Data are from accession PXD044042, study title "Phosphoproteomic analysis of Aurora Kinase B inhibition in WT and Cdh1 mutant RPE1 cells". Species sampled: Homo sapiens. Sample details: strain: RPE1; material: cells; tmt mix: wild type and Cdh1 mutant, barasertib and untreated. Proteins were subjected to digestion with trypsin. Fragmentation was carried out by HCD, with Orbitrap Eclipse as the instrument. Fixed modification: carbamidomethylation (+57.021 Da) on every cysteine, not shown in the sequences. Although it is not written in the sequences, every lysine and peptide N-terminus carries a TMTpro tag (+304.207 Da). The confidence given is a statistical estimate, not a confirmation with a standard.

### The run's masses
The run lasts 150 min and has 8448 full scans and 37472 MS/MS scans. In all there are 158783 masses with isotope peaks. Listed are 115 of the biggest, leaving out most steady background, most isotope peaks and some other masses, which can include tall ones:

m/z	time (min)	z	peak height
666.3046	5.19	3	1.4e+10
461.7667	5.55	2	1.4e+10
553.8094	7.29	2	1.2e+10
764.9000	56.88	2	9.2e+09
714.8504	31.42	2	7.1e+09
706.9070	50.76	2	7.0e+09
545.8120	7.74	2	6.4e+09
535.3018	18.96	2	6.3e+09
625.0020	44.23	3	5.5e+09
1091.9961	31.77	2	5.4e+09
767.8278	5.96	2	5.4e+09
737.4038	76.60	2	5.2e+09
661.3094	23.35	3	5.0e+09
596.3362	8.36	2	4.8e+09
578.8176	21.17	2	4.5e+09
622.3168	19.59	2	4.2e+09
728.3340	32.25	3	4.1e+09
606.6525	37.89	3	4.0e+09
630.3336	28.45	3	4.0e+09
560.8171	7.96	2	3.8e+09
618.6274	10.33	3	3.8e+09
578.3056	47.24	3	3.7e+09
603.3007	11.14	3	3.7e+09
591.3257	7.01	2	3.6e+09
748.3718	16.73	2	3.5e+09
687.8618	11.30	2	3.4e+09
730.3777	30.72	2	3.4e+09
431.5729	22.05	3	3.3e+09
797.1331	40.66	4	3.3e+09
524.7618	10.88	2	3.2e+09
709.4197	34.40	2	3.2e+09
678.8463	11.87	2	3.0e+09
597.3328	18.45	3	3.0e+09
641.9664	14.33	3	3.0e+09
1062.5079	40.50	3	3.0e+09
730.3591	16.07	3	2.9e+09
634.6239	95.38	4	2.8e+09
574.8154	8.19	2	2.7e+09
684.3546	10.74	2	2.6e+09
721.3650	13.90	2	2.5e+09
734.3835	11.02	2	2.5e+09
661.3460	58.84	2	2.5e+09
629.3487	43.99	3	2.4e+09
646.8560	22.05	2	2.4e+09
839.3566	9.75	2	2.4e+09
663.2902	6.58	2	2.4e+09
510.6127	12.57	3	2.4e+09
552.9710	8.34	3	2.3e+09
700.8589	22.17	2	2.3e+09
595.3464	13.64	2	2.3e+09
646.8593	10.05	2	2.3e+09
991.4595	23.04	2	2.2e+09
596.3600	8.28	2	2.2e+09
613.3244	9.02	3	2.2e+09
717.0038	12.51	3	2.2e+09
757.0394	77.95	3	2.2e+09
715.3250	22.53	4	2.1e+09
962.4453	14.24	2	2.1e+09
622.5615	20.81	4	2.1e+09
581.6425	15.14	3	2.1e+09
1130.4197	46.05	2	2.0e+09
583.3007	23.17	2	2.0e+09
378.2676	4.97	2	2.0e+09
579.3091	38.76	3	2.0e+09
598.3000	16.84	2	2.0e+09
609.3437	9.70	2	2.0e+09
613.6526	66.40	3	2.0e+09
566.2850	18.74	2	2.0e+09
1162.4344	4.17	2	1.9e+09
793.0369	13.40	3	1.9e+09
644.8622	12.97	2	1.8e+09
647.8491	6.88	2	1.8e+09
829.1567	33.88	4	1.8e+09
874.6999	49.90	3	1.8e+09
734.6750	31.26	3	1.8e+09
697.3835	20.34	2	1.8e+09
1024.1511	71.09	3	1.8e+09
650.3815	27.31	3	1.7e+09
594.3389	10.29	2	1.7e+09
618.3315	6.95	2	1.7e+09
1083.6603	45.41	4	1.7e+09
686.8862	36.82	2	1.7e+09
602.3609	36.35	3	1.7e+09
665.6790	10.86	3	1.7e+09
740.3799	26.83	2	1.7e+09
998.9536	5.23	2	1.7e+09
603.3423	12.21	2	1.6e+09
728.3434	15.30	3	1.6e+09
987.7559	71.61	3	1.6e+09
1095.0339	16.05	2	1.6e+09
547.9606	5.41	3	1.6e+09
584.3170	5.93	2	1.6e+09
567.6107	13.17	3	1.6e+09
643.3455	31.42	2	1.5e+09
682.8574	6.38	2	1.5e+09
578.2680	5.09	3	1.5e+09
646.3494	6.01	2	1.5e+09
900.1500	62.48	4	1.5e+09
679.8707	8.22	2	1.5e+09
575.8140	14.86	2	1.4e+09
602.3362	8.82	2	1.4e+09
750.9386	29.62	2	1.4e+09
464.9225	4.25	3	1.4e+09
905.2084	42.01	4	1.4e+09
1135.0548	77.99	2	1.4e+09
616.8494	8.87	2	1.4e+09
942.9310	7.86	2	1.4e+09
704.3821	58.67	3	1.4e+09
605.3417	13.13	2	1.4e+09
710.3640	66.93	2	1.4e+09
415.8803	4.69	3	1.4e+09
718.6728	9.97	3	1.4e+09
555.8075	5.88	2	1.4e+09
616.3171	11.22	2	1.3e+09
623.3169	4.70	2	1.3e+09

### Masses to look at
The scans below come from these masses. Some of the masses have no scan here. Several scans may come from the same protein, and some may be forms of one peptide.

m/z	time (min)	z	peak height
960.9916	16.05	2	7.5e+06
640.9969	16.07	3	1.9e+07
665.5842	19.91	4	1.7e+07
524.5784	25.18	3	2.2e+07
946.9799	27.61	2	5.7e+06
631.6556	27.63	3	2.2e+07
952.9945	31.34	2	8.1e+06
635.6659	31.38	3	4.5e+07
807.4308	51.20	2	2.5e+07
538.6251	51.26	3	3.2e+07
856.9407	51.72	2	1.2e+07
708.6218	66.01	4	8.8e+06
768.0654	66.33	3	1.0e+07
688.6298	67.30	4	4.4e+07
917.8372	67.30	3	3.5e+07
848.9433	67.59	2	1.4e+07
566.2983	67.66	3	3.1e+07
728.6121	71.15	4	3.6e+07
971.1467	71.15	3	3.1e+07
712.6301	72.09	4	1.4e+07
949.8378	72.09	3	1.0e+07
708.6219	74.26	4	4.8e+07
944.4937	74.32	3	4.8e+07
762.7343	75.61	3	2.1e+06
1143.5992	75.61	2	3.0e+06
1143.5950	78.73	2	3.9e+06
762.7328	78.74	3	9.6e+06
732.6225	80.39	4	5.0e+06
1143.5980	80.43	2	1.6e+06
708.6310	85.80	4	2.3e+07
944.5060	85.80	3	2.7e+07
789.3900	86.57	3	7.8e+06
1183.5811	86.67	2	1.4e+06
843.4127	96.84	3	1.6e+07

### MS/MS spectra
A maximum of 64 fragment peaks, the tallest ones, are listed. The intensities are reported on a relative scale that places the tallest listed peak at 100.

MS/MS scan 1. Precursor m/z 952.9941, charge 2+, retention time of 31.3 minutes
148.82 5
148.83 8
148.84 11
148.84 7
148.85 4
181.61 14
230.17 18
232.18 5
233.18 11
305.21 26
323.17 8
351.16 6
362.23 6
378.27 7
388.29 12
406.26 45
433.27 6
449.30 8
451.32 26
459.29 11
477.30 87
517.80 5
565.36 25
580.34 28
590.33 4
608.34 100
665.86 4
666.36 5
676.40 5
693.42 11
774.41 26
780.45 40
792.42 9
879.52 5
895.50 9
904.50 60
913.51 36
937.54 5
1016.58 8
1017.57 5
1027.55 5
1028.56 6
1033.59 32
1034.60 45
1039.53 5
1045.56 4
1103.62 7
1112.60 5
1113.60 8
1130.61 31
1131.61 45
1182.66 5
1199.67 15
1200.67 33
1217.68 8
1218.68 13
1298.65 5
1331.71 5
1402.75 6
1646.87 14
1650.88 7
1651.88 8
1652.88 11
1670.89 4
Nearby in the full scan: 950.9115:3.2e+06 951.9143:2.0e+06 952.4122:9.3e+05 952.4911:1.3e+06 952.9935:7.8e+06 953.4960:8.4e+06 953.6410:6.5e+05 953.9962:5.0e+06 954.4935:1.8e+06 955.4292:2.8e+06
Peak assignments:
cleaved tag 305.21
a1 378.27
b1 406.26
a2 449.30
y1 451.32
b2-H2O 459.29
b2 477.30
y2 565.36
a3 580.34
b3-H2O 590.33
b3 608.34
y10-H3PO4^2 665.86
y10-H3PO4^2 isotope 666.36
y3-NH3 676.40
y3 693.42
b5-H3PO4 774.41
y4 780.45
y5 879.52
b8-H3PO4 1027.55
b8-H3PO4 isotope 1028.56
y7 1033.59
y9-H3PO4 1199.67
Candidate sequences:
1) TAMPS[Phospho]PGVSQNK (prob. 0.99)
Protein: B-cell CLL/lymphoma 9-like protein (BCL9L, Q86UU0)

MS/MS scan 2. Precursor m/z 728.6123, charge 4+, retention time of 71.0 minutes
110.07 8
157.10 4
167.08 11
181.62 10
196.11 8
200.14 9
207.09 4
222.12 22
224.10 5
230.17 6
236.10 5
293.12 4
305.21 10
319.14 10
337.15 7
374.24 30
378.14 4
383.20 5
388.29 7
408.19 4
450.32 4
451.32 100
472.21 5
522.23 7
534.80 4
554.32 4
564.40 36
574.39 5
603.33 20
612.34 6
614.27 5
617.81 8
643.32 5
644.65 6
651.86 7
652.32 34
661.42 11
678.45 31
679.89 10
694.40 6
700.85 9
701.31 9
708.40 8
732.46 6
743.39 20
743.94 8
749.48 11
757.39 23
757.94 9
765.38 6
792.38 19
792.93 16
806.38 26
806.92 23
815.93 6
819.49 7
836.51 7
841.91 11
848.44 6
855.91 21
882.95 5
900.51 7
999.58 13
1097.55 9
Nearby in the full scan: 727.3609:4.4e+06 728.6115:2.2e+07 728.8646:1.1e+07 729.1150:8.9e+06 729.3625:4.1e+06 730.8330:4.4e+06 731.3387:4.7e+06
Peak assignments:
Imm-H 110.07
cleaved tag 305.21
internal S[Phospho]PL 378.14
y1 451.32
b1 472.21
y2 564.40
b8^2 617.81
b9-H3PO4^2 652.32
y3-NH3 661.42
y3 678.45
b10-H3PO4^2 700.85
b9^2 701.31
y4-NH3 732.46
y4 749.48
b11-H3PO4^2 757.39
b4-H2O 765.38
b11^2 806.38
b12-H3PO4^2 806.92
y5-NH3 819.49
y5 836.51
b12^2 855.91
b6-H3PO4 900.51
b7-H3PO4 999.58
b7 1097.55
Candidate sequences:
1) S[Phospho]PTLSQVHS[Phospho]PLVTS[Phospho]PSANLK (prob. 0.90)
2) S[Phospho]PTLSQVHS[Phospho]PLVT[Phospho]SPSANLK (prob. 0.05)
The peaks do not settle the modification site.
Protein: B-cell CLL/lymphoma 9-like protein (BCL9L, Q86UU0)

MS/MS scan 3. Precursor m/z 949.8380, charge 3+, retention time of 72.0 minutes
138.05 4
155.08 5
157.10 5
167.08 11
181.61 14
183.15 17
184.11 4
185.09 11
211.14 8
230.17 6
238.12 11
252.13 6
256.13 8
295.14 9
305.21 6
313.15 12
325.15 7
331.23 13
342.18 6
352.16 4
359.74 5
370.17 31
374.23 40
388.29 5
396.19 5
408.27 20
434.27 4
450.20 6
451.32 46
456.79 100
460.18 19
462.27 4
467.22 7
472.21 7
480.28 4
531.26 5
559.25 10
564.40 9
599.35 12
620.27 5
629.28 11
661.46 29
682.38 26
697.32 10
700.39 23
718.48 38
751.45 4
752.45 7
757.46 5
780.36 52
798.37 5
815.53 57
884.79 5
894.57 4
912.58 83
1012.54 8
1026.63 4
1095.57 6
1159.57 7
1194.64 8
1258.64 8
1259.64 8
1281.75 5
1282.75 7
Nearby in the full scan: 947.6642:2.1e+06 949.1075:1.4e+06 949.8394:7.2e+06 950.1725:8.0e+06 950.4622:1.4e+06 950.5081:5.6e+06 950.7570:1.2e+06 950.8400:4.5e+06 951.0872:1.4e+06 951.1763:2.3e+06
Peak assignments:
internal PG 155.08
internal PS-CO 157.10
internal PS-H2O 167.08
internal PL-CO 183.15
internal PS 185.09
internal PL 211.14
internal PSA-H2O 238.12
internal PPG 252.13
internal PSA 256.13
internal PSQ-H2O 295.14
cleaved tag 305.21
internal PSQ 313.15
y3^2 331.23
y4^2 359.74
internal PSAN 370.17
y5^2 408.27
y1 451.32
y6^2 456.79
internal PSQM[Oxidation] 460.18
internal PPGPL 462.27
internal PSANP 467.22
b1 472.21
internal PSQM[Oxidation]V 559.25
y2 564.40
b3-H3PO4 599.35
y3 661.46
b3 697.32
b4-H3PO4 700.39
y4 718.48
b4-H2O 780.36
b4 798.37
y5 815.53
y6 912.58
b7-H3PO4 1012.54
y7 1026.63
b8-H3PO4 1159.57
b9-H3PO4 1258.64
b9-H3PO4 isotope 1259.64
y10 1281.75
y10 isotope 1282.75
Candidate sequences:
1) S[Phospho]PQTPSQM[Oxidation]VPLPSANPPGPLK (prob. 0.99)
Protein: B-cell CLL/lymphoma 9-like protein (BCL9L, Q86UU0)

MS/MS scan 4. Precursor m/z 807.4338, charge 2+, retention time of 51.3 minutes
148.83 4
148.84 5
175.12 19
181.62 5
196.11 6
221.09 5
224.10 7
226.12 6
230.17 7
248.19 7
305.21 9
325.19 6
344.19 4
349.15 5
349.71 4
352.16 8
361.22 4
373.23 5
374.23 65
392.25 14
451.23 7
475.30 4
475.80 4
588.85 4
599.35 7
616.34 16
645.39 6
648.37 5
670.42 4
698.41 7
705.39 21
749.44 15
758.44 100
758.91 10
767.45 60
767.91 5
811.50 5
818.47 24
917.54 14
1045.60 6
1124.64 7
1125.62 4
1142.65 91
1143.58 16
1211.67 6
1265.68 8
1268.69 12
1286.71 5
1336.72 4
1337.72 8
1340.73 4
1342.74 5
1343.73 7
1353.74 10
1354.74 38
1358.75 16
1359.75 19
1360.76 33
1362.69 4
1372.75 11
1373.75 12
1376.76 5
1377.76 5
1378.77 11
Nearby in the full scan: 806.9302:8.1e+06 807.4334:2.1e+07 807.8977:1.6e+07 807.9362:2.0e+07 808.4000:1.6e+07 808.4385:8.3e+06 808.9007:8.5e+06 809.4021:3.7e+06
Peak assignments:
y1 175.12
cleaved tag 305.21
internal PQV 325.19
y3-NH3 344.19
y3 361.22
b3-H3PO4 599.35
y6 648.37
b4-H3PO4 698.41
y7 705.39
precursor-H3PO4^2 758.44
b5-H3PO4 811.50
y8 818.47
y9 917.54
y10 1045.60
y11-H2O 1124.64
y11-NH3 1125.62
y11 1142.65
Candidate sequences:
1) S[Phospho]PQVLGSSLSVR (prob. 0.99)
Protein: B-cell CLL/lymphoma 9-like protein (BCL9L, Q86UU0)

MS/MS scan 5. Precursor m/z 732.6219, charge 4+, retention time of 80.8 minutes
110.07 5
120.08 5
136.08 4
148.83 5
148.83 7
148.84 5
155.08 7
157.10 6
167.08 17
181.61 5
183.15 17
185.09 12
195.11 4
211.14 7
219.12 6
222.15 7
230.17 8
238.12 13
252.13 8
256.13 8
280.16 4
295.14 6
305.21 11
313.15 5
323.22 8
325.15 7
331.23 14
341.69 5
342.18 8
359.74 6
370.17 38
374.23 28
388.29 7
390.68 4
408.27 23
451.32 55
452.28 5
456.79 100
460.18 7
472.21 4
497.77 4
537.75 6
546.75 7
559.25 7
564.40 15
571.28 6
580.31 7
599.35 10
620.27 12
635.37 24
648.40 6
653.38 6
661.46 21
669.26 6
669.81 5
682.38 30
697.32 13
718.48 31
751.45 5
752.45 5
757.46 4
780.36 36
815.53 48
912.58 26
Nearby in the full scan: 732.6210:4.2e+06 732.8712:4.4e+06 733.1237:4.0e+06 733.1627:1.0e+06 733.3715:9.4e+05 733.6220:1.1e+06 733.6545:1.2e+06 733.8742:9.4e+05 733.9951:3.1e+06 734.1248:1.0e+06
Compared with scan 3, the neutral mass is about 79.97 Da heavier. Shared peaks include scan 3's y3, y3^2, y4, y4^2, y5, y5^2, y6 and y6^2.
Peak assignments:
internal PG 155.08
internal PS-CO 157.10
internal PS-H2O 167.08
internal PL-CO 183.15
internal PS 185.09
internal PP 195.11
internal PL 211.14
internal PSA-H2O 238.12
internal PPG 252.13
internal PSA 256.13
internal PSQ-H2O 295.14
cleaved tag 305.21
internal PSQ 313.15
y3^2 331.23
y4^2 359.74
internal PSAN 370.17
y5^2 408.27
y1 451.32
y6^2 456.79
internal PSQM[Oxidation] 460.18
b1 472.21
internal PSQM[Oxidation]V 559.25
y2 564.40
internal PLPSAN 580.31
b3-H3PO4 599.35
y3 661.46
b3 697.32
y4 718.48
b4-H3PO4 780.36
y5 815.53
y6 912.58
Candidate sequences:
1) S[Phospho]PQT[Phospho]PSQM[Oxidation]VPLPSANPPGPLK (prob. 0.90)
Protein: B-cell CLL/lymphoma 9-like protein (BCL9L, Q86UU0)

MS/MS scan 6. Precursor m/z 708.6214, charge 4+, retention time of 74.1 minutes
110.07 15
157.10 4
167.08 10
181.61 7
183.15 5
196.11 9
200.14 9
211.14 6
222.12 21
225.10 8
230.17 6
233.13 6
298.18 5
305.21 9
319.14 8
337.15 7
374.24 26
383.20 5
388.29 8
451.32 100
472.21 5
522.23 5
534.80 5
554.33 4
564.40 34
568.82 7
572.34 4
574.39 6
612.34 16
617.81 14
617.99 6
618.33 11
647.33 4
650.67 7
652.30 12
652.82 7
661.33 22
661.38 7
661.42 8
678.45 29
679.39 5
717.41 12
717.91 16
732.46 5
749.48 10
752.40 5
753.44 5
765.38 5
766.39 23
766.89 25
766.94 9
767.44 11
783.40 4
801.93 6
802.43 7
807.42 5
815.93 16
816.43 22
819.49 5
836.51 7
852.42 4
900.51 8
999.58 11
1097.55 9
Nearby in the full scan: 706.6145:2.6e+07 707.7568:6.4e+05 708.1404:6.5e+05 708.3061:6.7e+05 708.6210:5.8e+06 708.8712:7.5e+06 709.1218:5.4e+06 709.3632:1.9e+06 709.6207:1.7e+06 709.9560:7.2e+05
Against scan 2, the neutral mass is about 79.96 Da lighter. Recurring here: that scan's b1, b7, b8^2, y1, y2, y3, y4 and y5. Moved by the same mass, divided by the ion's charge: scan 2's b9^2 to 661.33, b11^2 to 766.39, b12^2 to 815.93.
Peak assignments:
Imm-H 110.07
internal PL-CO 183.15
internal PL 211.14
internal HS 225.10
internal SPL 298.18
cleaved tag 305.21
y1 451.32
b1 472.21
y2 564.40
b8-H3PO4^2 568.82
b3-H3PO4 572.34
b9-H3PO4^2 612.34
b8^2 617.81
b3-H2O 652.30
b9^2 661.33
y3-NH3 661.42
y3 678.45
b11-H3PO4^2 717.41
b11-H3PO4^2 isotope 717.91
y4-NH3 732.46
y4 749.48
b4-H2O 765.38
b11^2 766.39
b11^2 isotope 766.89
b12-H3PO4^2 766.94
b12-H3PO4^2 isotope 767.44
b4 783.40
b12^2 815.93
b12^2 isotope 816.43
y5-NH3 819.49
y5 836.51
b5-H2O 852.42
b6-H3PO4 900.51
b7-H3PO4 999.58
b7 1097.55
Candidate sequences:
1) S[Phospho]PTLSQVHSPLVTS[Phospho]PSANLK (prob. 0.90)
2) S[Phospho]PTLSQVHSPLVT[Phospho]SPSANLK (prob. 0.05)
The peaks do not settle the modification site.
Protein: B-cell CLL/lymphoma 9-like protein (BCL9L, Q86UU0)

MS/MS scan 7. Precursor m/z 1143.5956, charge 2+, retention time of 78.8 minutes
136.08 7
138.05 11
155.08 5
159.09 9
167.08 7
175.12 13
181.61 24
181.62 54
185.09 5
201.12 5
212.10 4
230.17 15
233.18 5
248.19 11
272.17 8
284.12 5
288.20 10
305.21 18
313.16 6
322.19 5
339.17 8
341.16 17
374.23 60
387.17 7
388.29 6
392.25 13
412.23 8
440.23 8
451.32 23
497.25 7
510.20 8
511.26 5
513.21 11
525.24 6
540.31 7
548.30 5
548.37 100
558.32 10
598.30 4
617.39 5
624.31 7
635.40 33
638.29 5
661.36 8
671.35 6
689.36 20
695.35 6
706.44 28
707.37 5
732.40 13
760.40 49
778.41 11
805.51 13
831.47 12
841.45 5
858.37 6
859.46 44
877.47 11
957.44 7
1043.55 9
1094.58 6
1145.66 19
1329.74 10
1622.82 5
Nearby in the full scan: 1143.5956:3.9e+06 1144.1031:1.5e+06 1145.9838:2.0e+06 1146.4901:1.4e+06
Peak assignments:
internal PG 155.08
Imm-W 159.09
internal PS-H2O 167.08
internal PS 185.09
cleaved tag 305.21
internal PSPG 339.17
internal PGW 341.16
b1 392.25
internal PGWV 440.23
y1 451.32
internal PGWVA 511.26
internal PSPGW 525.24
y2 548.37
b3-H3PO4 558.32
internal PGWVAS 598.30
y3-H2O 617.39
internal PSPGWV 624.31
y3 635.40
b3-H2O 638.29
b4-H3PO4 689.36
y4 706.44
b5-H3PO4 760.40
y5 805.51
b5 858.37
b6-H3PO4 859.46
b6 957.44
b8-H3PO4 1043.55
y8 1145.66
y10 1329.74
Candidate sequences:
1) SPS[Phospho]MAVPSPGWVASPK (prob. 0.95)
Protein: B-cell CLL/lymphoma 9-like protein (BCL9L, Q86UU0)

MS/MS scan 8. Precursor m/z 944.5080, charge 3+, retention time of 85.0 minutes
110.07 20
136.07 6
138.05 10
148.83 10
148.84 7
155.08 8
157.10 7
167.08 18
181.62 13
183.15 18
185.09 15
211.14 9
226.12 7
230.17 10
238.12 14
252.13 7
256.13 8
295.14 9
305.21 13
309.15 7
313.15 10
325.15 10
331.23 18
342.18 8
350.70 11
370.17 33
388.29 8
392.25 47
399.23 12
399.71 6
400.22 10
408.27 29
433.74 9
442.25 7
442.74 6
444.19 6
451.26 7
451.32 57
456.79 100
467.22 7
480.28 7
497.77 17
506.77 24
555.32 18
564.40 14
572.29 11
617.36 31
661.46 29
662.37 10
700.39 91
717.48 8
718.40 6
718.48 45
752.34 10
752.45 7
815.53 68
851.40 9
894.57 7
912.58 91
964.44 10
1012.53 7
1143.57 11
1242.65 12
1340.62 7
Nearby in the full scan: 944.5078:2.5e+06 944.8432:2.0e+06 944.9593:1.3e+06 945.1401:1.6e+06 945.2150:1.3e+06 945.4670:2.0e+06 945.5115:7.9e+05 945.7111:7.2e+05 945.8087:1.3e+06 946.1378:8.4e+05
Compared with scan 3, the neutral mass is about 15.99 Da lighter. Recurring here: that scan's y2, y3, y3^2, y4, y5, y5^2, y6 and y6^2.
Peak assignments:
internal PG 155.08
internal PS-CO 157.10
internal PS-H2O 167.08
internal PL-CO 183.15
internal PS 185.09
internal PL 211.14
internal PQ 226.12
internal PSA-H2O 238.12
internal PPG 252.13
internal PSA 256.13
internal PSQ-H2O 295.14
cleaved tag 305.21
internal NPP 309.15
internal PSQ 313.15
y3^2 331.23
internal PSAN 370.17
b1 392.25
y5^2 408.27
internal PSQM 444.19
y1 451.32
y6^2 456.79
internal PSANP 467.22
y2 564.40
b3 617.36
y3 661.46
b4-H3PO4 700.39
y4 718.48
y5 815.53
y6 912.58
b6-H2O 964.44
b7-H3PO4 1012.53
b8-H3PO4 1143.57
b9-H3PO4 1242.65
b9 1340.62
Candidate sequences:
1) SPQT[Phospho]PSQMVPLPSANPPGPLK (prob. 0.95)
Protein: B-cell CLL/lymphoma 9-like protein (BCL9L, Q86UU0)

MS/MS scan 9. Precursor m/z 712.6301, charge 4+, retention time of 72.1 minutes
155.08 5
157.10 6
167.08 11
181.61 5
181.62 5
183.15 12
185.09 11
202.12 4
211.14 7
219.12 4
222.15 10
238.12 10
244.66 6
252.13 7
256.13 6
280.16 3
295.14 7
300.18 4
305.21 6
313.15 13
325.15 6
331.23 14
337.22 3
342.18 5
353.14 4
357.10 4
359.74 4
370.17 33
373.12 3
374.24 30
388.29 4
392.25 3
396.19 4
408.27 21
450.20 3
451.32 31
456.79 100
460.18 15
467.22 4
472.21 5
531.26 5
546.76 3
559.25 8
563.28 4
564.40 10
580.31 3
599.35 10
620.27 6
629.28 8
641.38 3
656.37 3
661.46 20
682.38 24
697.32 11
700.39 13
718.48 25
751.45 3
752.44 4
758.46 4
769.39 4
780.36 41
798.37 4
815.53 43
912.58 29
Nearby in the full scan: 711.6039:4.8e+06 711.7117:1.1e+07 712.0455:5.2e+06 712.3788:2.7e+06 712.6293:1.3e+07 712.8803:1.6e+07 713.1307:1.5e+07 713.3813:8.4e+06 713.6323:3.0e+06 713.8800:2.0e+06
The same neutral mass as scan 3, at another charge and at about the same time. The peaks in common include scan 3's y3, y3^2, y4, y4^2, y5, y5^2, y6 and y6^2.
Peak assignments:
internal PG 155.08
internal PS-CO 157.10
internal PS-H2O 167.08
internal PL-CO 183.15
internal PS 185.09
internal PL 211.14
internal PSA-H2O 238.12
internal PPG 252.13
internal PSA 256.13
internal PSQ-H2O 295.14
cleaved tag 305.21
internal PSQ 313.15
y3^2 331.23
y4^2 359.74
internal PSAN 370.17
y5^2 408.27
y1 451.32
y6^2 456.79
internal PSQM[Oxidation] 460.18
internal PSANP 467.22
b1 472.21
internal PSQM[Oxidation]V 559.25
y2 564.40
internal PLPSAN 580.31
b3-H3PO4 599.35
y10^2 641.38
y3 661.46
b3 697.32
b4-H3PO4 700.39
y4 718.48
b4-H2O 780.36
b4 798.37
y5 815.53
y6 912.58
Candidate sequences:
1) S[Phospho]PQTPSQM[Oxidation]VPLPSANPPGPLK (prob. 0.99)
Protein: B-cell CLL/lymphoma 9-like protein (BCL9L, Q86UU0)

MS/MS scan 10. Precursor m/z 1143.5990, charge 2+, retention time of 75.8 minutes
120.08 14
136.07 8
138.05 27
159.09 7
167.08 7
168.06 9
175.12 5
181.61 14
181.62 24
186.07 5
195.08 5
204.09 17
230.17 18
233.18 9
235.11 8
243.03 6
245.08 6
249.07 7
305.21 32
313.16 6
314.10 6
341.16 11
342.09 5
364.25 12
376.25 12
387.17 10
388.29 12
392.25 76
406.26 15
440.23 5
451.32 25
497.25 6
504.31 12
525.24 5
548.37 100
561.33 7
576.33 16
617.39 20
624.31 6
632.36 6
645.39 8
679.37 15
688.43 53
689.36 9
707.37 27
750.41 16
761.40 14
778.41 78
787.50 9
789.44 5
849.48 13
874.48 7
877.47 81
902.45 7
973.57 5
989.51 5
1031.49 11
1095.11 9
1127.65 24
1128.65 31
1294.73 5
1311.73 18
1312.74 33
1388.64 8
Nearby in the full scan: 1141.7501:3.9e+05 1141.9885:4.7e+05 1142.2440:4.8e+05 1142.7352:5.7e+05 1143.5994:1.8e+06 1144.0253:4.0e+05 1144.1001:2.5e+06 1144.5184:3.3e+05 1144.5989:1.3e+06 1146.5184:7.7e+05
The same precursor as scan 7, but 3 min earlier. A modification may sit on another residue here, which would move the fragments between the two sites. Recurring here: scan 7's b1, y1 and y2.
Peak assignments:
Imm-W 159.09
cleaved tag 305.21
internal PGW 341.16
a1 364.25
internal PSMA 387.17
b1 392.25
internal PGWV 440.23
y1 451.32
internal PSPGW 525.24
y2 548.37
b3 576.33
y3-H3PO4 617.39
internal PSPGWV 624.31
a4 679.37
y4-H3PO4 688.43
b4-H2O 689.36
b4 707.37
a5 750.41
b5 778.41
y5-H3PO4 787.50
a6 849.48
b6 877.47
y6-H3PO4 973.57
y8-H3PO4 1127.65
y8-H3PO4 isotope 1128.65
y10-H3PO4 1311.73
Candidate sequences:
1) SPSMAVPSPGWVAS[Phospho]PK (prob. 0.99)
Protein: B-cell CLL/lymphoma 9-like protein (BCL9L, Q86UU0)

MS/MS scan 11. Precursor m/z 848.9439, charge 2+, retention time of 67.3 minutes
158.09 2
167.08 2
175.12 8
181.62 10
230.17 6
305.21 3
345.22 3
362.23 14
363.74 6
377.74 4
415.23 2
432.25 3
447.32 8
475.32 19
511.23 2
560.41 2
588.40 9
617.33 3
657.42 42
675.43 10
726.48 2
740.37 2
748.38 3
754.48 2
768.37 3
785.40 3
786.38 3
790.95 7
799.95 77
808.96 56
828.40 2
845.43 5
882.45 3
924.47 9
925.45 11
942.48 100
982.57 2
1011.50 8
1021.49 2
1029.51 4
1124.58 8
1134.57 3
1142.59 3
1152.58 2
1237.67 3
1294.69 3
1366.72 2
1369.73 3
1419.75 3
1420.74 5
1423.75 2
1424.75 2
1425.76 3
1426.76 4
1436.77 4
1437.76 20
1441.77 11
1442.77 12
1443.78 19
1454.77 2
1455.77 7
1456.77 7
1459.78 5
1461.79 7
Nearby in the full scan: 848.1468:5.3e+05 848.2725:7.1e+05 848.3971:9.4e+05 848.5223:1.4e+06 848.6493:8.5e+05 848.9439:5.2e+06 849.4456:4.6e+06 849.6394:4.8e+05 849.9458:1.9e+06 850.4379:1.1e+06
Peak assignments:
y1-NH3 158.09
y1 175.12
cleaved tag 305.21
y3 345.22
b1 362.23
y4-NH3 415.23
y4 432.25
a2 447.32
b2 475.32
internal PPMGQ 511.23
a3 560.41
b3 588.40
y6 617.33
b4-H3PO4 657.42
y7 748.38
b5-H3PO4 754.48
precursor-H3PO4^2 799.95
y8-NH3 828.40
y8 845.43
y9-H2O 924.47
y9-NH3 925.45
y9 942.48
b7-H3PO4 982.57
y10-H3PO4 1011.50
y11-H3PO4 1124.58
y12-H3PO4 1237.67
Candidate sequences:
1) GLLS[Phospho]PPMGQSGLR (prob. 0.99)
Protein: B-cell CLL/lymphoma 9-like protein (BCL9L, Q86UU0)

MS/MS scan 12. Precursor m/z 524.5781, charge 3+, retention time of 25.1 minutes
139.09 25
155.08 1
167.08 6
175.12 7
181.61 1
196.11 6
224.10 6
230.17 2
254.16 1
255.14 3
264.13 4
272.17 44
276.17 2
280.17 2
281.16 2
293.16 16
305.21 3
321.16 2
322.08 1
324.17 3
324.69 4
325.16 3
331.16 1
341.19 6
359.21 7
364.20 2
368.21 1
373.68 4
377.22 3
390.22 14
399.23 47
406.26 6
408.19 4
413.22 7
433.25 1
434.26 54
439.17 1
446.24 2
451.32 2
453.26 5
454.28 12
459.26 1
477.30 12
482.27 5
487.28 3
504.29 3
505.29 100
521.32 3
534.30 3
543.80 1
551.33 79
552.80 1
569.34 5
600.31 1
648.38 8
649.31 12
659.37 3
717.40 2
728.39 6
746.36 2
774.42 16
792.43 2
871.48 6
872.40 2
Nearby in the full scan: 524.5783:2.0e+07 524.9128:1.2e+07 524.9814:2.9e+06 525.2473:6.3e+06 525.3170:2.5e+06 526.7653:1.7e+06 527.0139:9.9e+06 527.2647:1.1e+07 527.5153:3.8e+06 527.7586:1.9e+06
Peak assignments:
internal PG 155.08
y1 175.12
y2-H2O 254.16
y2-NH3 255.14
y2 272.17
y5-H3PO4^2 276.17
cleaved tag 305.21
internal PGS[Phospho] 322.08
y6-H3PO4^2 324.69
y5^2 325.16
y3-H3PO4 341.19
y6^2 373.68
a1 406.26
y7-H3PO4^2 408.19
b1 434.26
y3 439.17
y4-H3PO4 454.28
a2 477.30
b2-H2O 487.28
b2 505.29
y5-H3PO4 551.33
y6-H3PO4 648.38
y5 649.31
b4 659.37
b5-H3PO4 728.39
y6 746.36
y8-H3PO4 872.40
Candidate sequences:
1) EAPGS[Phospho]PPLS[Phospho]PR (prob. 0.99)
Protein: B-cell CLL/lymphoma 9-like protein (BCL9L, Q86UU0)

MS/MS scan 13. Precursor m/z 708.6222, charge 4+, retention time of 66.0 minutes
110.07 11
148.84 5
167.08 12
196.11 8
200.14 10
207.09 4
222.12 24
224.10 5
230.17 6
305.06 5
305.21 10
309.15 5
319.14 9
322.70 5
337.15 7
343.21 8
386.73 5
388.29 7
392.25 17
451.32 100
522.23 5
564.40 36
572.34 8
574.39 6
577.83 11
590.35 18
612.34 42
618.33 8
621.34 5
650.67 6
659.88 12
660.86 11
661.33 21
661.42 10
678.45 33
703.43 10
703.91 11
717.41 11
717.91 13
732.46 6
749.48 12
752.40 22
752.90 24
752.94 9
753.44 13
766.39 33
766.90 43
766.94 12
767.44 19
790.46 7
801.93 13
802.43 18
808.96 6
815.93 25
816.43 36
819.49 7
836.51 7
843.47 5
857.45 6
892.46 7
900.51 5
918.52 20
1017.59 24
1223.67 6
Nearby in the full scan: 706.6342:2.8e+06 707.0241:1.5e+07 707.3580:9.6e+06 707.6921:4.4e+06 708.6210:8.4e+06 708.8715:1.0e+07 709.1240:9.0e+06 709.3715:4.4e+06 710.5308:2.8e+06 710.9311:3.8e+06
Same precursor as scan 6, but 8 min earlier. A modification may sit on another residue here, which would move the fragments between the two sites. The peaks in common include that scan's b9^2, b11^2, b12^2, y1, y2, y3, y4 and y5.
Peak assignments:
Imm-H 110.07
internal HS[Phospho] 305.06
cleaved tag 305.21
b1 392.25
y1 451.32
y2 564.40
b3-H2O 572.34
b8^2 577.83
b3 590.35
b9-H3PO4^2 612.34
b10-H3PO4^2 660.86
b9^2 661.33
y3-NH3 661.42
y3 678.45
b4 703.43
b11-H3PO4^2 717.41
b11-H3PO4^2 isotope 717.91
y4-NH3 732.46
y4 749.48
b11^2 766.39
b11^2 isotope 766.90
b12-H3PO4^2 766.94
b12-H3PO4^2 isotope 767.44
b5 790.46
b12^2 815.93
b12^2 isotope 816.43
y5-NH3 819.49
y5 836.51
b13-H2O^2 857.45
b6-H2O 900.51
b6 918.52
b7 1017.59
b9-H3PO4 1223.67
Candidate sequences:
1) SPTLSQVHS[Phospho]PLVTS[Phospho]PSANLK (prob. 0.80)
2) SPTLSQVHS[Phospho]PLVT[Phospho]SPSANLK (prob. 0.20)
The peaks do not settle the modification site.
Protein: B-cell CLL/lymphoma 9-like protein (BCL9L, Q86UU0)

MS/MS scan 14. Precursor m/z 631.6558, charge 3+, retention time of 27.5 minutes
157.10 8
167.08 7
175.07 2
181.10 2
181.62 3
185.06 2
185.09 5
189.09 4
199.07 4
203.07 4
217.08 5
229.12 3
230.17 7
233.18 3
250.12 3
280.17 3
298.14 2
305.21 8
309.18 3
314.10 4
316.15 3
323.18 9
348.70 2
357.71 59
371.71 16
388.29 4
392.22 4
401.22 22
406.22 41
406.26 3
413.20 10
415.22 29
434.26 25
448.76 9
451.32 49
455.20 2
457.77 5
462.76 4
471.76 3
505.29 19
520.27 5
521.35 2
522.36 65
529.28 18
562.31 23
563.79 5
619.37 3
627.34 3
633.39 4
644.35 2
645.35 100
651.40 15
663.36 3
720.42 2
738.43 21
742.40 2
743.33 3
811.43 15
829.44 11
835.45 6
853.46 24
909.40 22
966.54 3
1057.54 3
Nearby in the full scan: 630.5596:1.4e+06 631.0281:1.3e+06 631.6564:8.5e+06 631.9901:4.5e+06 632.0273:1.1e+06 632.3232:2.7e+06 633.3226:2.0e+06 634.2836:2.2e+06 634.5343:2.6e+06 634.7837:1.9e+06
Peak assignments:
internal PS-CO 157.10
internal PS-H2O 167.08
internal DS-CO 175.07
internal DS-H2O 185.06
internal PS 185.09
internal SE-CO 189.09
internal SE-H2O 199.07
internal DS 203.07
internal SE 217.08
internal LD 229.12
internal SLD-H2O 298.14
cleaved tag 305.21
internal SLD 316.15
a1 406.26
internal PSLD 413.20
b1 434.26
y1 451.32
b2 505.29
y2 522.36
b3 562.31
y3-H2O 633.39
b4-H3PO4 645.35
y3 651.40
y4-H2O 720.42
y4 738.43
b5-H3PO4 742.40
b4 743.33
b6-H3PO4 829.44
y5-H2O 835.45
y5 853.46
b6-H2O 909.40
y6 966.54
b8-H3PO4 1057.54
Candidate sequences:
1) EAGT[Phospho]PSLDSEAK (prob. 0.99)
Protein: B-cell CLL/lymphoma 9-like protein (BCL9L, Q86UU0)

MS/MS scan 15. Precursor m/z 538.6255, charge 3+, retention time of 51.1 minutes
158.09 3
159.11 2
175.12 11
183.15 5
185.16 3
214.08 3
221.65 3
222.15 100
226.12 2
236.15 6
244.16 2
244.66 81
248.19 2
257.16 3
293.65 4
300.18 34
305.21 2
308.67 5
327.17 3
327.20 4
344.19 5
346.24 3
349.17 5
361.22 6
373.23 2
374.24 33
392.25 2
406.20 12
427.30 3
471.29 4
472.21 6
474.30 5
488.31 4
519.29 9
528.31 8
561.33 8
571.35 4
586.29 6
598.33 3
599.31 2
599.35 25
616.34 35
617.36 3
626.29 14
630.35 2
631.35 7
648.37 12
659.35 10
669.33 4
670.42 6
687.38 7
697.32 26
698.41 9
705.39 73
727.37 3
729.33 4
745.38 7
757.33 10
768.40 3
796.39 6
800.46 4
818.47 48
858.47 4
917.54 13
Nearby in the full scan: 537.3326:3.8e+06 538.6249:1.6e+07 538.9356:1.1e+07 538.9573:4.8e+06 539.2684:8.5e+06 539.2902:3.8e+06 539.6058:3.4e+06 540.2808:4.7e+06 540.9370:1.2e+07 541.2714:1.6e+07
Same neutral mass as scan 4, in a different charge state and at about the same time. Recurring here: that scan's y1, y3, y6, y7, y8 and y9.
Peak assignments:
y1-NH3 158.09
y1 175.12
y2-NH3 257.16
cleaved tag 305.21
y3-NH3 344.19
y3 361.22
b2-H3PO4 471.29
b1 472.21
y4 474.30
y5 561.33
b3-H3PO4 599.35
y6-H2O 630.35
y6 648.37
a3 669.33
y7-H2O 687.38
b3 697.32
b4-H3PO4 698.41
y7 705.39
a4 768.40
b4 796.39
y8-H2O 800.46
y8 818.47
y9 917.54
Candidate sequences:
1) S[Phospho]PQVLGSSLSVR (prob. 0.99)
Protein: B-cell CLL/lymphoma 9-like protein (BCL9L, Q86UU0)

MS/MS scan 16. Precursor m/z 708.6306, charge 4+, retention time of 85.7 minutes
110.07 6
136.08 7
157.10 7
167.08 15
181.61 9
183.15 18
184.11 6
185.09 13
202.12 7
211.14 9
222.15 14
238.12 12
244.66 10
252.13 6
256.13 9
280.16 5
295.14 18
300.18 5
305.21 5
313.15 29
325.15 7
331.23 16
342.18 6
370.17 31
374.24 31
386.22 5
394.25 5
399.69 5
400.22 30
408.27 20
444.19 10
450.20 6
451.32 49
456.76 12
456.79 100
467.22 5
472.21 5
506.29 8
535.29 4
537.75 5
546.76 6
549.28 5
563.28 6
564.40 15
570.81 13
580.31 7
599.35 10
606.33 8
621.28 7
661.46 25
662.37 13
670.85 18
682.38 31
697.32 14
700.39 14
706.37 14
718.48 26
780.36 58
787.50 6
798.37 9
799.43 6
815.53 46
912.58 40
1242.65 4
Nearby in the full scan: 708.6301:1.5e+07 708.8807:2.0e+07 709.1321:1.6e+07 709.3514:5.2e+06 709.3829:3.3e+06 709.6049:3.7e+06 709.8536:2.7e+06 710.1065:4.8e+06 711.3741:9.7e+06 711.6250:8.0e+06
The same neutral mass as scan 8, at another charge. A modification may sit on another residue here, which would move the fragments between the two sites. The peaks in common include that scan's y2, y3, y3^2, y4, y5, y5^2, y6 and y6^2.
Peak assignments:
internal PS-CO 157.10
internal PS-H2O 167.08
internal PL-CO 183.15
internal PS 185.09
internal PL 211.14
internal PSA-H2O 238.12
internal PPG 252.13
internal PSA 256.13
internal PSQ-H2O 295.14
cleaved tag 305.21
internal PSQ 313.15
y3^2 331.23
internal PSAN 370.17
y5^2 408.27
internal PSQM 444.19
y1 451.32
y6^2 456.79
internal PSANP 467.22
b1 472.21
y2 564.40
internal PLPSAN 580.31
b3-H3PO4 599.35
y3 661.46
b3 697.32
b4-H3PO4 700.39
y4 718.48
b4-H2O 780.36
b4 798.37
y5 815.53
y6 912.58
b9-H3PO4 1242.65
Candidate sequences:
1) S[Phospho]PQTPSQMVPLPSANPPGPLK (prob. 0.99)
Protein: B-cell CLL/lymphoma 9-like protein (BCL9L, Q86UU0)

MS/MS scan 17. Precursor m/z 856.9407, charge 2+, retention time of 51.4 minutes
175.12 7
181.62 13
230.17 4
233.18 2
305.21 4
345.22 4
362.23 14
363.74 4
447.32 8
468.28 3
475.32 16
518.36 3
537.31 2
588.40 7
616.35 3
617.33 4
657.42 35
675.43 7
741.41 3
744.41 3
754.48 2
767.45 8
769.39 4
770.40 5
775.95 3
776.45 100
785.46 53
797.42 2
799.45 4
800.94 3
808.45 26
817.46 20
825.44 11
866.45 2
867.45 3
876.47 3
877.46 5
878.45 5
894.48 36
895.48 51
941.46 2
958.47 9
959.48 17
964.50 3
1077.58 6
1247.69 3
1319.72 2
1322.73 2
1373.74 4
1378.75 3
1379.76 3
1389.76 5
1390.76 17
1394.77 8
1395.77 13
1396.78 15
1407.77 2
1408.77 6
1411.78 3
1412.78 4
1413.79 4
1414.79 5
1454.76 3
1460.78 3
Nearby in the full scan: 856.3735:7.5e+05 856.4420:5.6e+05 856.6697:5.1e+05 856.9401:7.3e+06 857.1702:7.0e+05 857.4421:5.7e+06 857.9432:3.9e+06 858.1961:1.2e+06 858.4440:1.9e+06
Compared with scan 11, this peptide measures about 15.99 Da heavier. Recurring here: that scan's b1, b2, b3, y1, y3 and y6. Shifted by that mass: scan 11's y9 to 958.47.
Peak assignments:
y1 175.12
cleaved tag 305.21
y3 345.22
b1 362.23
a2 447.32
b2 475.32
b3 588.40
y6 617.33
b4-H3PO4 657.42
b5-H3PO4 754.48
y8-CH4SO 797.42
y9-CH4SO 894.48
y9 958.47
Candidate sequences:
1) GLLS[Phospho]PPM[Oxidation]GQSGLR (prob. 0.99)
Protein: B-cell CLL/lymphoma 9-like protein (BCL9L, Q86UU0)

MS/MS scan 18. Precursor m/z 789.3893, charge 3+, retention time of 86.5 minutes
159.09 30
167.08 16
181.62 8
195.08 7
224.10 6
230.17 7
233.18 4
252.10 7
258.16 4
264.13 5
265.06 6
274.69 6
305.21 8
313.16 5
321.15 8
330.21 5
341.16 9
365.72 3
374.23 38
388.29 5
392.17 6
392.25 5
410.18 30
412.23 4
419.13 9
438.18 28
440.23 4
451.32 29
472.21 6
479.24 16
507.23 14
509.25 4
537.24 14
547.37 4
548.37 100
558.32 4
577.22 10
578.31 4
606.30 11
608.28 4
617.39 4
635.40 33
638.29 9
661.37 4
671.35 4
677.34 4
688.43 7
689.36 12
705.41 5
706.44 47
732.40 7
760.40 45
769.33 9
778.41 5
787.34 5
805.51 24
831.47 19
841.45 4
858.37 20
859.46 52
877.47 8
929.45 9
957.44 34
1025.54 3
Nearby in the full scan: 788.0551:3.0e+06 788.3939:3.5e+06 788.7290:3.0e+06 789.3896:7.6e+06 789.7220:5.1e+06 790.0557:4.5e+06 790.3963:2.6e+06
Against scan 10, this peptide measures about 79.96 Da heavier. Shared peaks include that scan's y1 and y2. Shifted by that mass: scan 10's b1 to 472.21, b4 to 787.34, b5 to 858.37, b6 to 957.44.
Peak assignments:
Imm-W 159.09
internal PS[Phospho] 265.06
y2^2 274.69
cleaved tag 305.21
internal PGW 341.16
internal PS[Phospho]PG 419.13
internal PGWV 440.23
y1 451.32
b1 472.21
y2 548.37
b3-H3PO4 558.32
y3-H2O 617.39
y3 635.40
b3-H2O 638.29
y4-H2O 688.43
b4-H3PO4 689.36
y4 706.44
b5-H3PO4 760.40
b4-H2O 769.33
b4 787.34
y5 805.51
b5 858.37
b6-H3PO4 859.46
a6 929.45
b6 957.44
Candidate sequences:
1) S[Phospho]PSMAVPS[Phospho]PGWVASPK (prob. 0.98)
Protein: B-cell CLL/lymphoma 9-like protein (BCL9L, Q86UU0)

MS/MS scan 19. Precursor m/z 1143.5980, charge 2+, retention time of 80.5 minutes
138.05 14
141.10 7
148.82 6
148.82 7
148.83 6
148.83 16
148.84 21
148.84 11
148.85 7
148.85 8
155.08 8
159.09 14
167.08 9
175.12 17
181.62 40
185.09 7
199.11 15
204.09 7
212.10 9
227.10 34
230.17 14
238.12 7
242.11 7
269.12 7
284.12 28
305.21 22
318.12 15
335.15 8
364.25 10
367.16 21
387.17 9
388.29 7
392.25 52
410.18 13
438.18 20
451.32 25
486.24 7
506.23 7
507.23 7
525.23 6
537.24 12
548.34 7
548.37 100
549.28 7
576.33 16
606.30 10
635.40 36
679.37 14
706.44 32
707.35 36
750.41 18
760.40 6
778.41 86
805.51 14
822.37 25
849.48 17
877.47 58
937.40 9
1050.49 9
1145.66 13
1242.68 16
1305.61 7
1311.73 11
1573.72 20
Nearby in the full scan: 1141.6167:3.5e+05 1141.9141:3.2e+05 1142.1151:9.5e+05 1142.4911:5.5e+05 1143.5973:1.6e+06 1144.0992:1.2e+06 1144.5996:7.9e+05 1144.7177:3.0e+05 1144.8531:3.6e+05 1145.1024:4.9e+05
Same precursor as scan 10, but 5 min later. A modification may sit on another residue here, which would move the fragments between the two sites. Recurring here: that scan's b1, b3, b5, b6, y1 and y2.
Peak assignments:
internal PG 155.08
Imm-W 159.09
internal PS-H2O 167.08
internal PS 185.09
cleaved tag 305.21
a1 364.25
internal PSMA 387.17
b1 392.25
y1 451.32
internal PSMAV 486.24
a3 548.34
y2 548.37
b3 576.33
y3 635.40
y4 706.44
a5 750.41
b5-H2O 760.40
b5 778.41
y5 805.51
a6 849.48
b6 877.47
y8 1145.66
y10-H3PO4 1311.73
Candidate sequences:
1) SPSMAVPS[Phospho]PGWVASPK (prob. 0.99)
Protein: B-cell CLL/lymphoma 9-like protein (BCL9L, Q86UU0)

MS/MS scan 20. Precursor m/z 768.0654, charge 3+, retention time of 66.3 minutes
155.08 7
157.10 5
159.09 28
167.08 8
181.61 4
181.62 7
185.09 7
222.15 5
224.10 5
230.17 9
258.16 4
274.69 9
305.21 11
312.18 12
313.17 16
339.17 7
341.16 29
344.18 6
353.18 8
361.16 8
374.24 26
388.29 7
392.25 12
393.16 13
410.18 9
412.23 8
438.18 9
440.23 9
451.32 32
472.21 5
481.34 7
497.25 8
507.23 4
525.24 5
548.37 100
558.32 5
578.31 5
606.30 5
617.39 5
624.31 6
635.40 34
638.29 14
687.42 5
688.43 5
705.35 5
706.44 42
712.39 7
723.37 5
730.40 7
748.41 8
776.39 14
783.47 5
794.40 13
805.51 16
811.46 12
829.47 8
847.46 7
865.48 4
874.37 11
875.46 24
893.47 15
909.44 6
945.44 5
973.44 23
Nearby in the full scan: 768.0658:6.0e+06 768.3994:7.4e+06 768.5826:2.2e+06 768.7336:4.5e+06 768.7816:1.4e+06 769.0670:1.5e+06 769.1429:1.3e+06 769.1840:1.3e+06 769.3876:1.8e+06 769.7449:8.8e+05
Compared with scan 19, the neutral mass is about 15.99 Da heavier. The peaks in common include that scan's y1, y2, y3, y4 and y5.
Peak assignments:
internal PG 155.08
internal PS-CO 157.10
Imm-W 159.09
internal PS-H2O 167.08
internal PS 185.09
y2^2 274.69
cleaved tag 305.21
internal PSPG 339.17
internal PGW 341.16
internal PGWV 440.23
y1 451.32
b1 472.21
internal PSPGW 525.24
y2 548.37
b3-H3PO4 558.32
y3-H2O 617.39
internal PSPGWV 624.31
y3 635.40
b3-H2O 638.29
y4-H2O 688.43
b4-H3PO4 705.35
y4 706.44
b5-H3PO4 776.39
y5 805.51
b5 874.37
b6-H3PO4 875.46
b6-CH4SO 909.44
a6 945.44
b6 973.44
Candidate sequences:
1) S[Phospho]PSM[Oxidation]AVPSPGWVASPK (prob. 0.80)
2) SPS[Phospho]M[Oxidation]AVPSPGWVASPK (prob. 0.15)
The peaks do not settle the modification site.
Protein: B-cell CLL/lymphoma 9-like protein (BCL9L, Q86UU0)

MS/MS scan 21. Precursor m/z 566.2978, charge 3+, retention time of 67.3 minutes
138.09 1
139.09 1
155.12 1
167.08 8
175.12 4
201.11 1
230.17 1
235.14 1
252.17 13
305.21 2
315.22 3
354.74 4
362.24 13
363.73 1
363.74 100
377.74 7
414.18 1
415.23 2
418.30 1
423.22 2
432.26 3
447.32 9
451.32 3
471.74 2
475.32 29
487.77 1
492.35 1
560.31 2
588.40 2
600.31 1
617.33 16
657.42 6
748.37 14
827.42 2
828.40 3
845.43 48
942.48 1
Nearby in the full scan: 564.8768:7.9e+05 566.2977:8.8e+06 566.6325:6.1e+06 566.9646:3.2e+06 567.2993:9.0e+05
Same neutral mass as scan 11, in a different charge state and at about the same time. The peaks in common include that scan's b2, b3, y1, y4, y6, y7, y8 and y9.
Peak assignments:
y1 175.12
cleaved tag 305.21
b1 362.24
internal PMGQ 414.18
y4-NH3 415.23
y8^2 423.22
y4 432.26
a2 447.32
y9^2 471.74
b2 475.32
y5 560.31
b3 588.40
y6-NH3 600.31
y6 617.33
b4-H3PO4 657.42
y7 748.37
y8-H2O 827.42
y8-NH3 828.40
y8 845.43
y9 942.48
Candidate sequences:
1) GLLS[Phospho]PPMGQSGLR (prob. 0.99)
Protein: B-cell CLL/lymphoma 9-like protein (BCL9L, Q86UU0)

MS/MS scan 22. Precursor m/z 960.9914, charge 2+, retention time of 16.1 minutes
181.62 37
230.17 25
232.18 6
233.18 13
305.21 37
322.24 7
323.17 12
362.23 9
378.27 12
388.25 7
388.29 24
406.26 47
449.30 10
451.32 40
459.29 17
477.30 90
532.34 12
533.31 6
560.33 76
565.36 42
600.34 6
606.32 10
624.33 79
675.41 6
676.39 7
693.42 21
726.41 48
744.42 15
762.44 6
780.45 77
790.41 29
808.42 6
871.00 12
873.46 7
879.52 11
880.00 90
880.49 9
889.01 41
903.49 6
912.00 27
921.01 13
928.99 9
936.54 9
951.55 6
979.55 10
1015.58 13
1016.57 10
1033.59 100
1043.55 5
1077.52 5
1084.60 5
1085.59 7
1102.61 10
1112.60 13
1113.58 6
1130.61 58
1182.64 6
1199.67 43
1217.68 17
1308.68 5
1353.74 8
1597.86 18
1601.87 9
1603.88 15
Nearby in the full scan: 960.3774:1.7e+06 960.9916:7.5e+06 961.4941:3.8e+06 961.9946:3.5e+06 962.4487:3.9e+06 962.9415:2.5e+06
Relative to scan 1, the neutral mass is about 15.99 Da heavier. The peaks in common include that scan's b1, b2, y1, y2, y3, y4, y5 and y7. Shifted by that mass: scan 1's b3 to 624.33.
Peak assignments:
cleaved tag 305.21
a1 378.27
b1 406.26
a2 449.30
y1 451.32
b2-H2O 459.29
b2 477.30
b3-CH4SO 560.33
y2 565.36
y9-H3PO4^2 600.34
b3-H2O 606.32
b3 624.33
y3-H2O 675.41
y3-NH3 676.39
y3 693.42
y4-H2O 762.44
y4 780.45
b5-H3PO4 790.41
y5 879.52
precursor-H3PO4^2 912.00
precursor-CH4SO^2 928.99
y6 936.54
y7-H2O 1015.58
y7-NH3 1016.57
y7 1033.59
b8-H3PO4 1043.55
b8-CH4SO 1077.52
y8-H3PO4 1102.61
y9-H3PO4 1199.67
Candidate sequences:
1) TAM[Oxidation]PS[Phospho]PGVSQNK (prob. 0.99)
Protein: B-cell CLL/lymphoma 9-like protein (BCL9L, Q86UU0)

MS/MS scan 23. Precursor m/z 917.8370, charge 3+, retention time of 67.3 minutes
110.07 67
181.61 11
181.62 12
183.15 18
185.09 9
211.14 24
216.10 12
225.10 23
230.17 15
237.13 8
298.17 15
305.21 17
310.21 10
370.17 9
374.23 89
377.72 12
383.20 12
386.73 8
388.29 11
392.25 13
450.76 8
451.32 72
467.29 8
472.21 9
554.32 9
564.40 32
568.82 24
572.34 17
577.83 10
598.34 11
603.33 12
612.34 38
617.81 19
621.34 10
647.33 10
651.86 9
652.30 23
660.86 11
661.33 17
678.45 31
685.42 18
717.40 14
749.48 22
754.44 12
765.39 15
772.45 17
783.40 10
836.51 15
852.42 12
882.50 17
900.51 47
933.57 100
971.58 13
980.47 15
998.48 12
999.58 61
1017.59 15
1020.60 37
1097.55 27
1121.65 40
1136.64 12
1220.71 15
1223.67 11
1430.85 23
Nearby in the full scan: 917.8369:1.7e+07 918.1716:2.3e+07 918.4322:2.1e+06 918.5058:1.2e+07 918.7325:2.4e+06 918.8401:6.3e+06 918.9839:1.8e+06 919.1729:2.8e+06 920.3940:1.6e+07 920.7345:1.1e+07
Compared with scan 6, the neutral mass is about 79.97 Da lighter. The peaks in common include scan 6's b7, b8^2, b9^2, y1, y2, y3, y4 and y5.
Peak assignments:
Imm-H 110.07
internal PL-CO 183.15
internal SP 185.09
internal PL 211.14
internal SQ 216.10
internal HS 225.10
internal VH 237.13
internal SPL 298.17
cleaved tag 305.21
internal PLV 310.21
internal PSAN 370.17
y1 451.32
y6^2 467.29
b1 472.21
y2 564.40
b8-H3PO4^2 568.82
b3-H3PO4 572.34
b9-H3PO4^2 612.34
b8^2 617.81
b3-H2O 652.30
b10-H3PO4^2 660.86
b9^2 661.33
y3 678.45
b4-H3PO4 685.42
b11-H3PO4^2 717.40
y4 749.48
b4-H2O 765.39
b5-H3PO4 772.45
b4 783.40
y5 836.51
b5-H2O 852.42
b6-H3PO4 900.51
y6 933.57
b6-H2O 980.47
b6 998.48
b7-H3PO4 999.58
y7 1020.60
b7 1097.55
y8 1121.65
b8-H3PO4 1136.64
y9 1220.71
b9-H3PO4 1223.67
y11 1430.85
Candidate sequences:
1) S[Phospho]PTLSQVHSPLVTSPSANLK (prob. 0.99)
Protein: B-cell CLL/lymphoma 9-like protein (BCL9L, Q86UU0)

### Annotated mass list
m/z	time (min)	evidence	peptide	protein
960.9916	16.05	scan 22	TAM[Oxidation]PS[Phospho]PGVSQNK	BCL9L
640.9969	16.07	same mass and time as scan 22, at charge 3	TAM[Oxidation]PS[Phospho]PGVSQNK	BCL9L
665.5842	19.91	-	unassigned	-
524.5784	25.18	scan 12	EAPGS[Phospho]PPLS[Phospho]PR	BCL9L
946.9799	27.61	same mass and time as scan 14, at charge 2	EAGT[Phospho]PSLDSEAK	BCL9L
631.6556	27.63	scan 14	EAGT[Phospho]PSLDSEAK	BCL9L
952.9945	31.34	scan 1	TAMPS[Phospho]PGVSQNK	BCL9L
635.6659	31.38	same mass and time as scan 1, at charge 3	TAMPS[Phospho]PGVSQNK	BCL9L
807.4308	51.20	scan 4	S[Phospho]PQVLGSSLSVR	BCL9L
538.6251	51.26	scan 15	S[Phospho]PQVLGSSLSVR	BCL9L
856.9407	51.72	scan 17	GLLS[Phospho]PPM[Oxidation]GQSGLR	BCL9L
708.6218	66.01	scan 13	SPTLSQVHS[Phospho]PLVTS[Phospho]PSANLK (site uncertain)	BCL9L
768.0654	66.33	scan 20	S[Phospho]PSM[Oxidation]AVPSPGWVASPK (site uncertain)	BCL9L
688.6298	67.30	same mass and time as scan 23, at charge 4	S[Phospho]PTLSQVHSPLVTSPSANLK	BCL9L
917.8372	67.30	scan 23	S[Phospho]PTLSQVHSPLVTSPSANLK	BCL9L
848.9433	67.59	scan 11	GLLS[Phospho]PPMGQSGLR	BCL9L
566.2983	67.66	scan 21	GLLS[Phospho]PPMGQSGLR	BCL9L
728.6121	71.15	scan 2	S[Phospho]PTLSQVHS[Phospho]PLVTS[Phospho]PSANLK (site uncertain)	BCL9L
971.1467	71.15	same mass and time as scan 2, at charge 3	S[Phospho]PTLSQVHS[Phospho]PLVTS[Phospho]PSANLK (site uncertain)	BCL9L
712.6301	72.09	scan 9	S[Phospho]PQTPSQM[Oxidation]VPLPSANPPGPLK	BCL9L
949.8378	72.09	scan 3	S[Phospho]PQTPSQM[Oxidation]VPLPSANPPGPLK	BCL9L
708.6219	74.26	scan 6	S[Phospho]PTLSQVHSPLVTS[Phospho]PSANLK (site uncertain)	BCL9L
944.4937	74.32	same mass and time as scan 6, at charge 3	S[Phospho]PTLSQVHSPLVTS[Phospho]PSANLK (site uncertain)	BCL9L
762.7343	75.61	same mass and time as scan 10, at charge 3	SPSMAVPSPGWVAS[Phospho]PK	BCL9L
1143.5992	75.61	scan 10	SPSMAVPSPGWVAS[Phospho]PK	BCL9L
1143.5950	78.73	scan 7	SPS[Phospho]MAVPSPGWVASPK	BCL9L
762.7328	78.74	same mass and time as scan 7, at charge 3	SPS[Phospho]MAVPSPGWVASPK	BCL9L
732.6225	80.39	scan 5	S[Phospho]PQT[Phospho]PSQM[Oxidation]VPLPSANPPGPLK	BCL9L
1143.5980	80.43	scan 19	SPSMAVPS[Phospho]PGWVASPK	BCL9L
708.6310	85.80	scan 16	S[Phospho]PQTPSQMVPLPSANPPGPLK	BCL9L
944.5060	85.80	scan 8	SPQT[Phospho]PSQMVPLPSANPPGPLK	BCL9L
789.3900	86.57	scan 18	S[Phospho]PSMAVPS[Phospho]PGWVASPK	BCL9L
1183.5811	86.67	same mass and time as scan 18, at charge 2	S[Phospho]PSMAVPS[Phospho]PGWVASPK	BCL9L
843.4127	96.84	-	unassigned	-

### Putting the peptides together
- Scans 1, 2, 3, 4, 5, 6, 7, 8, 9, 10, 11, 12, 13, 14, 15, 16, 17, 18, 19, 20, 21, 22 and 23: 8 peptides of B-cell CLL/lymphoma 9-like protein (BCL9L, Q86UU0). These scans cover residues 17-27, 126-137, 747-759, 934-986 and 997-1024 of its 1499 residues.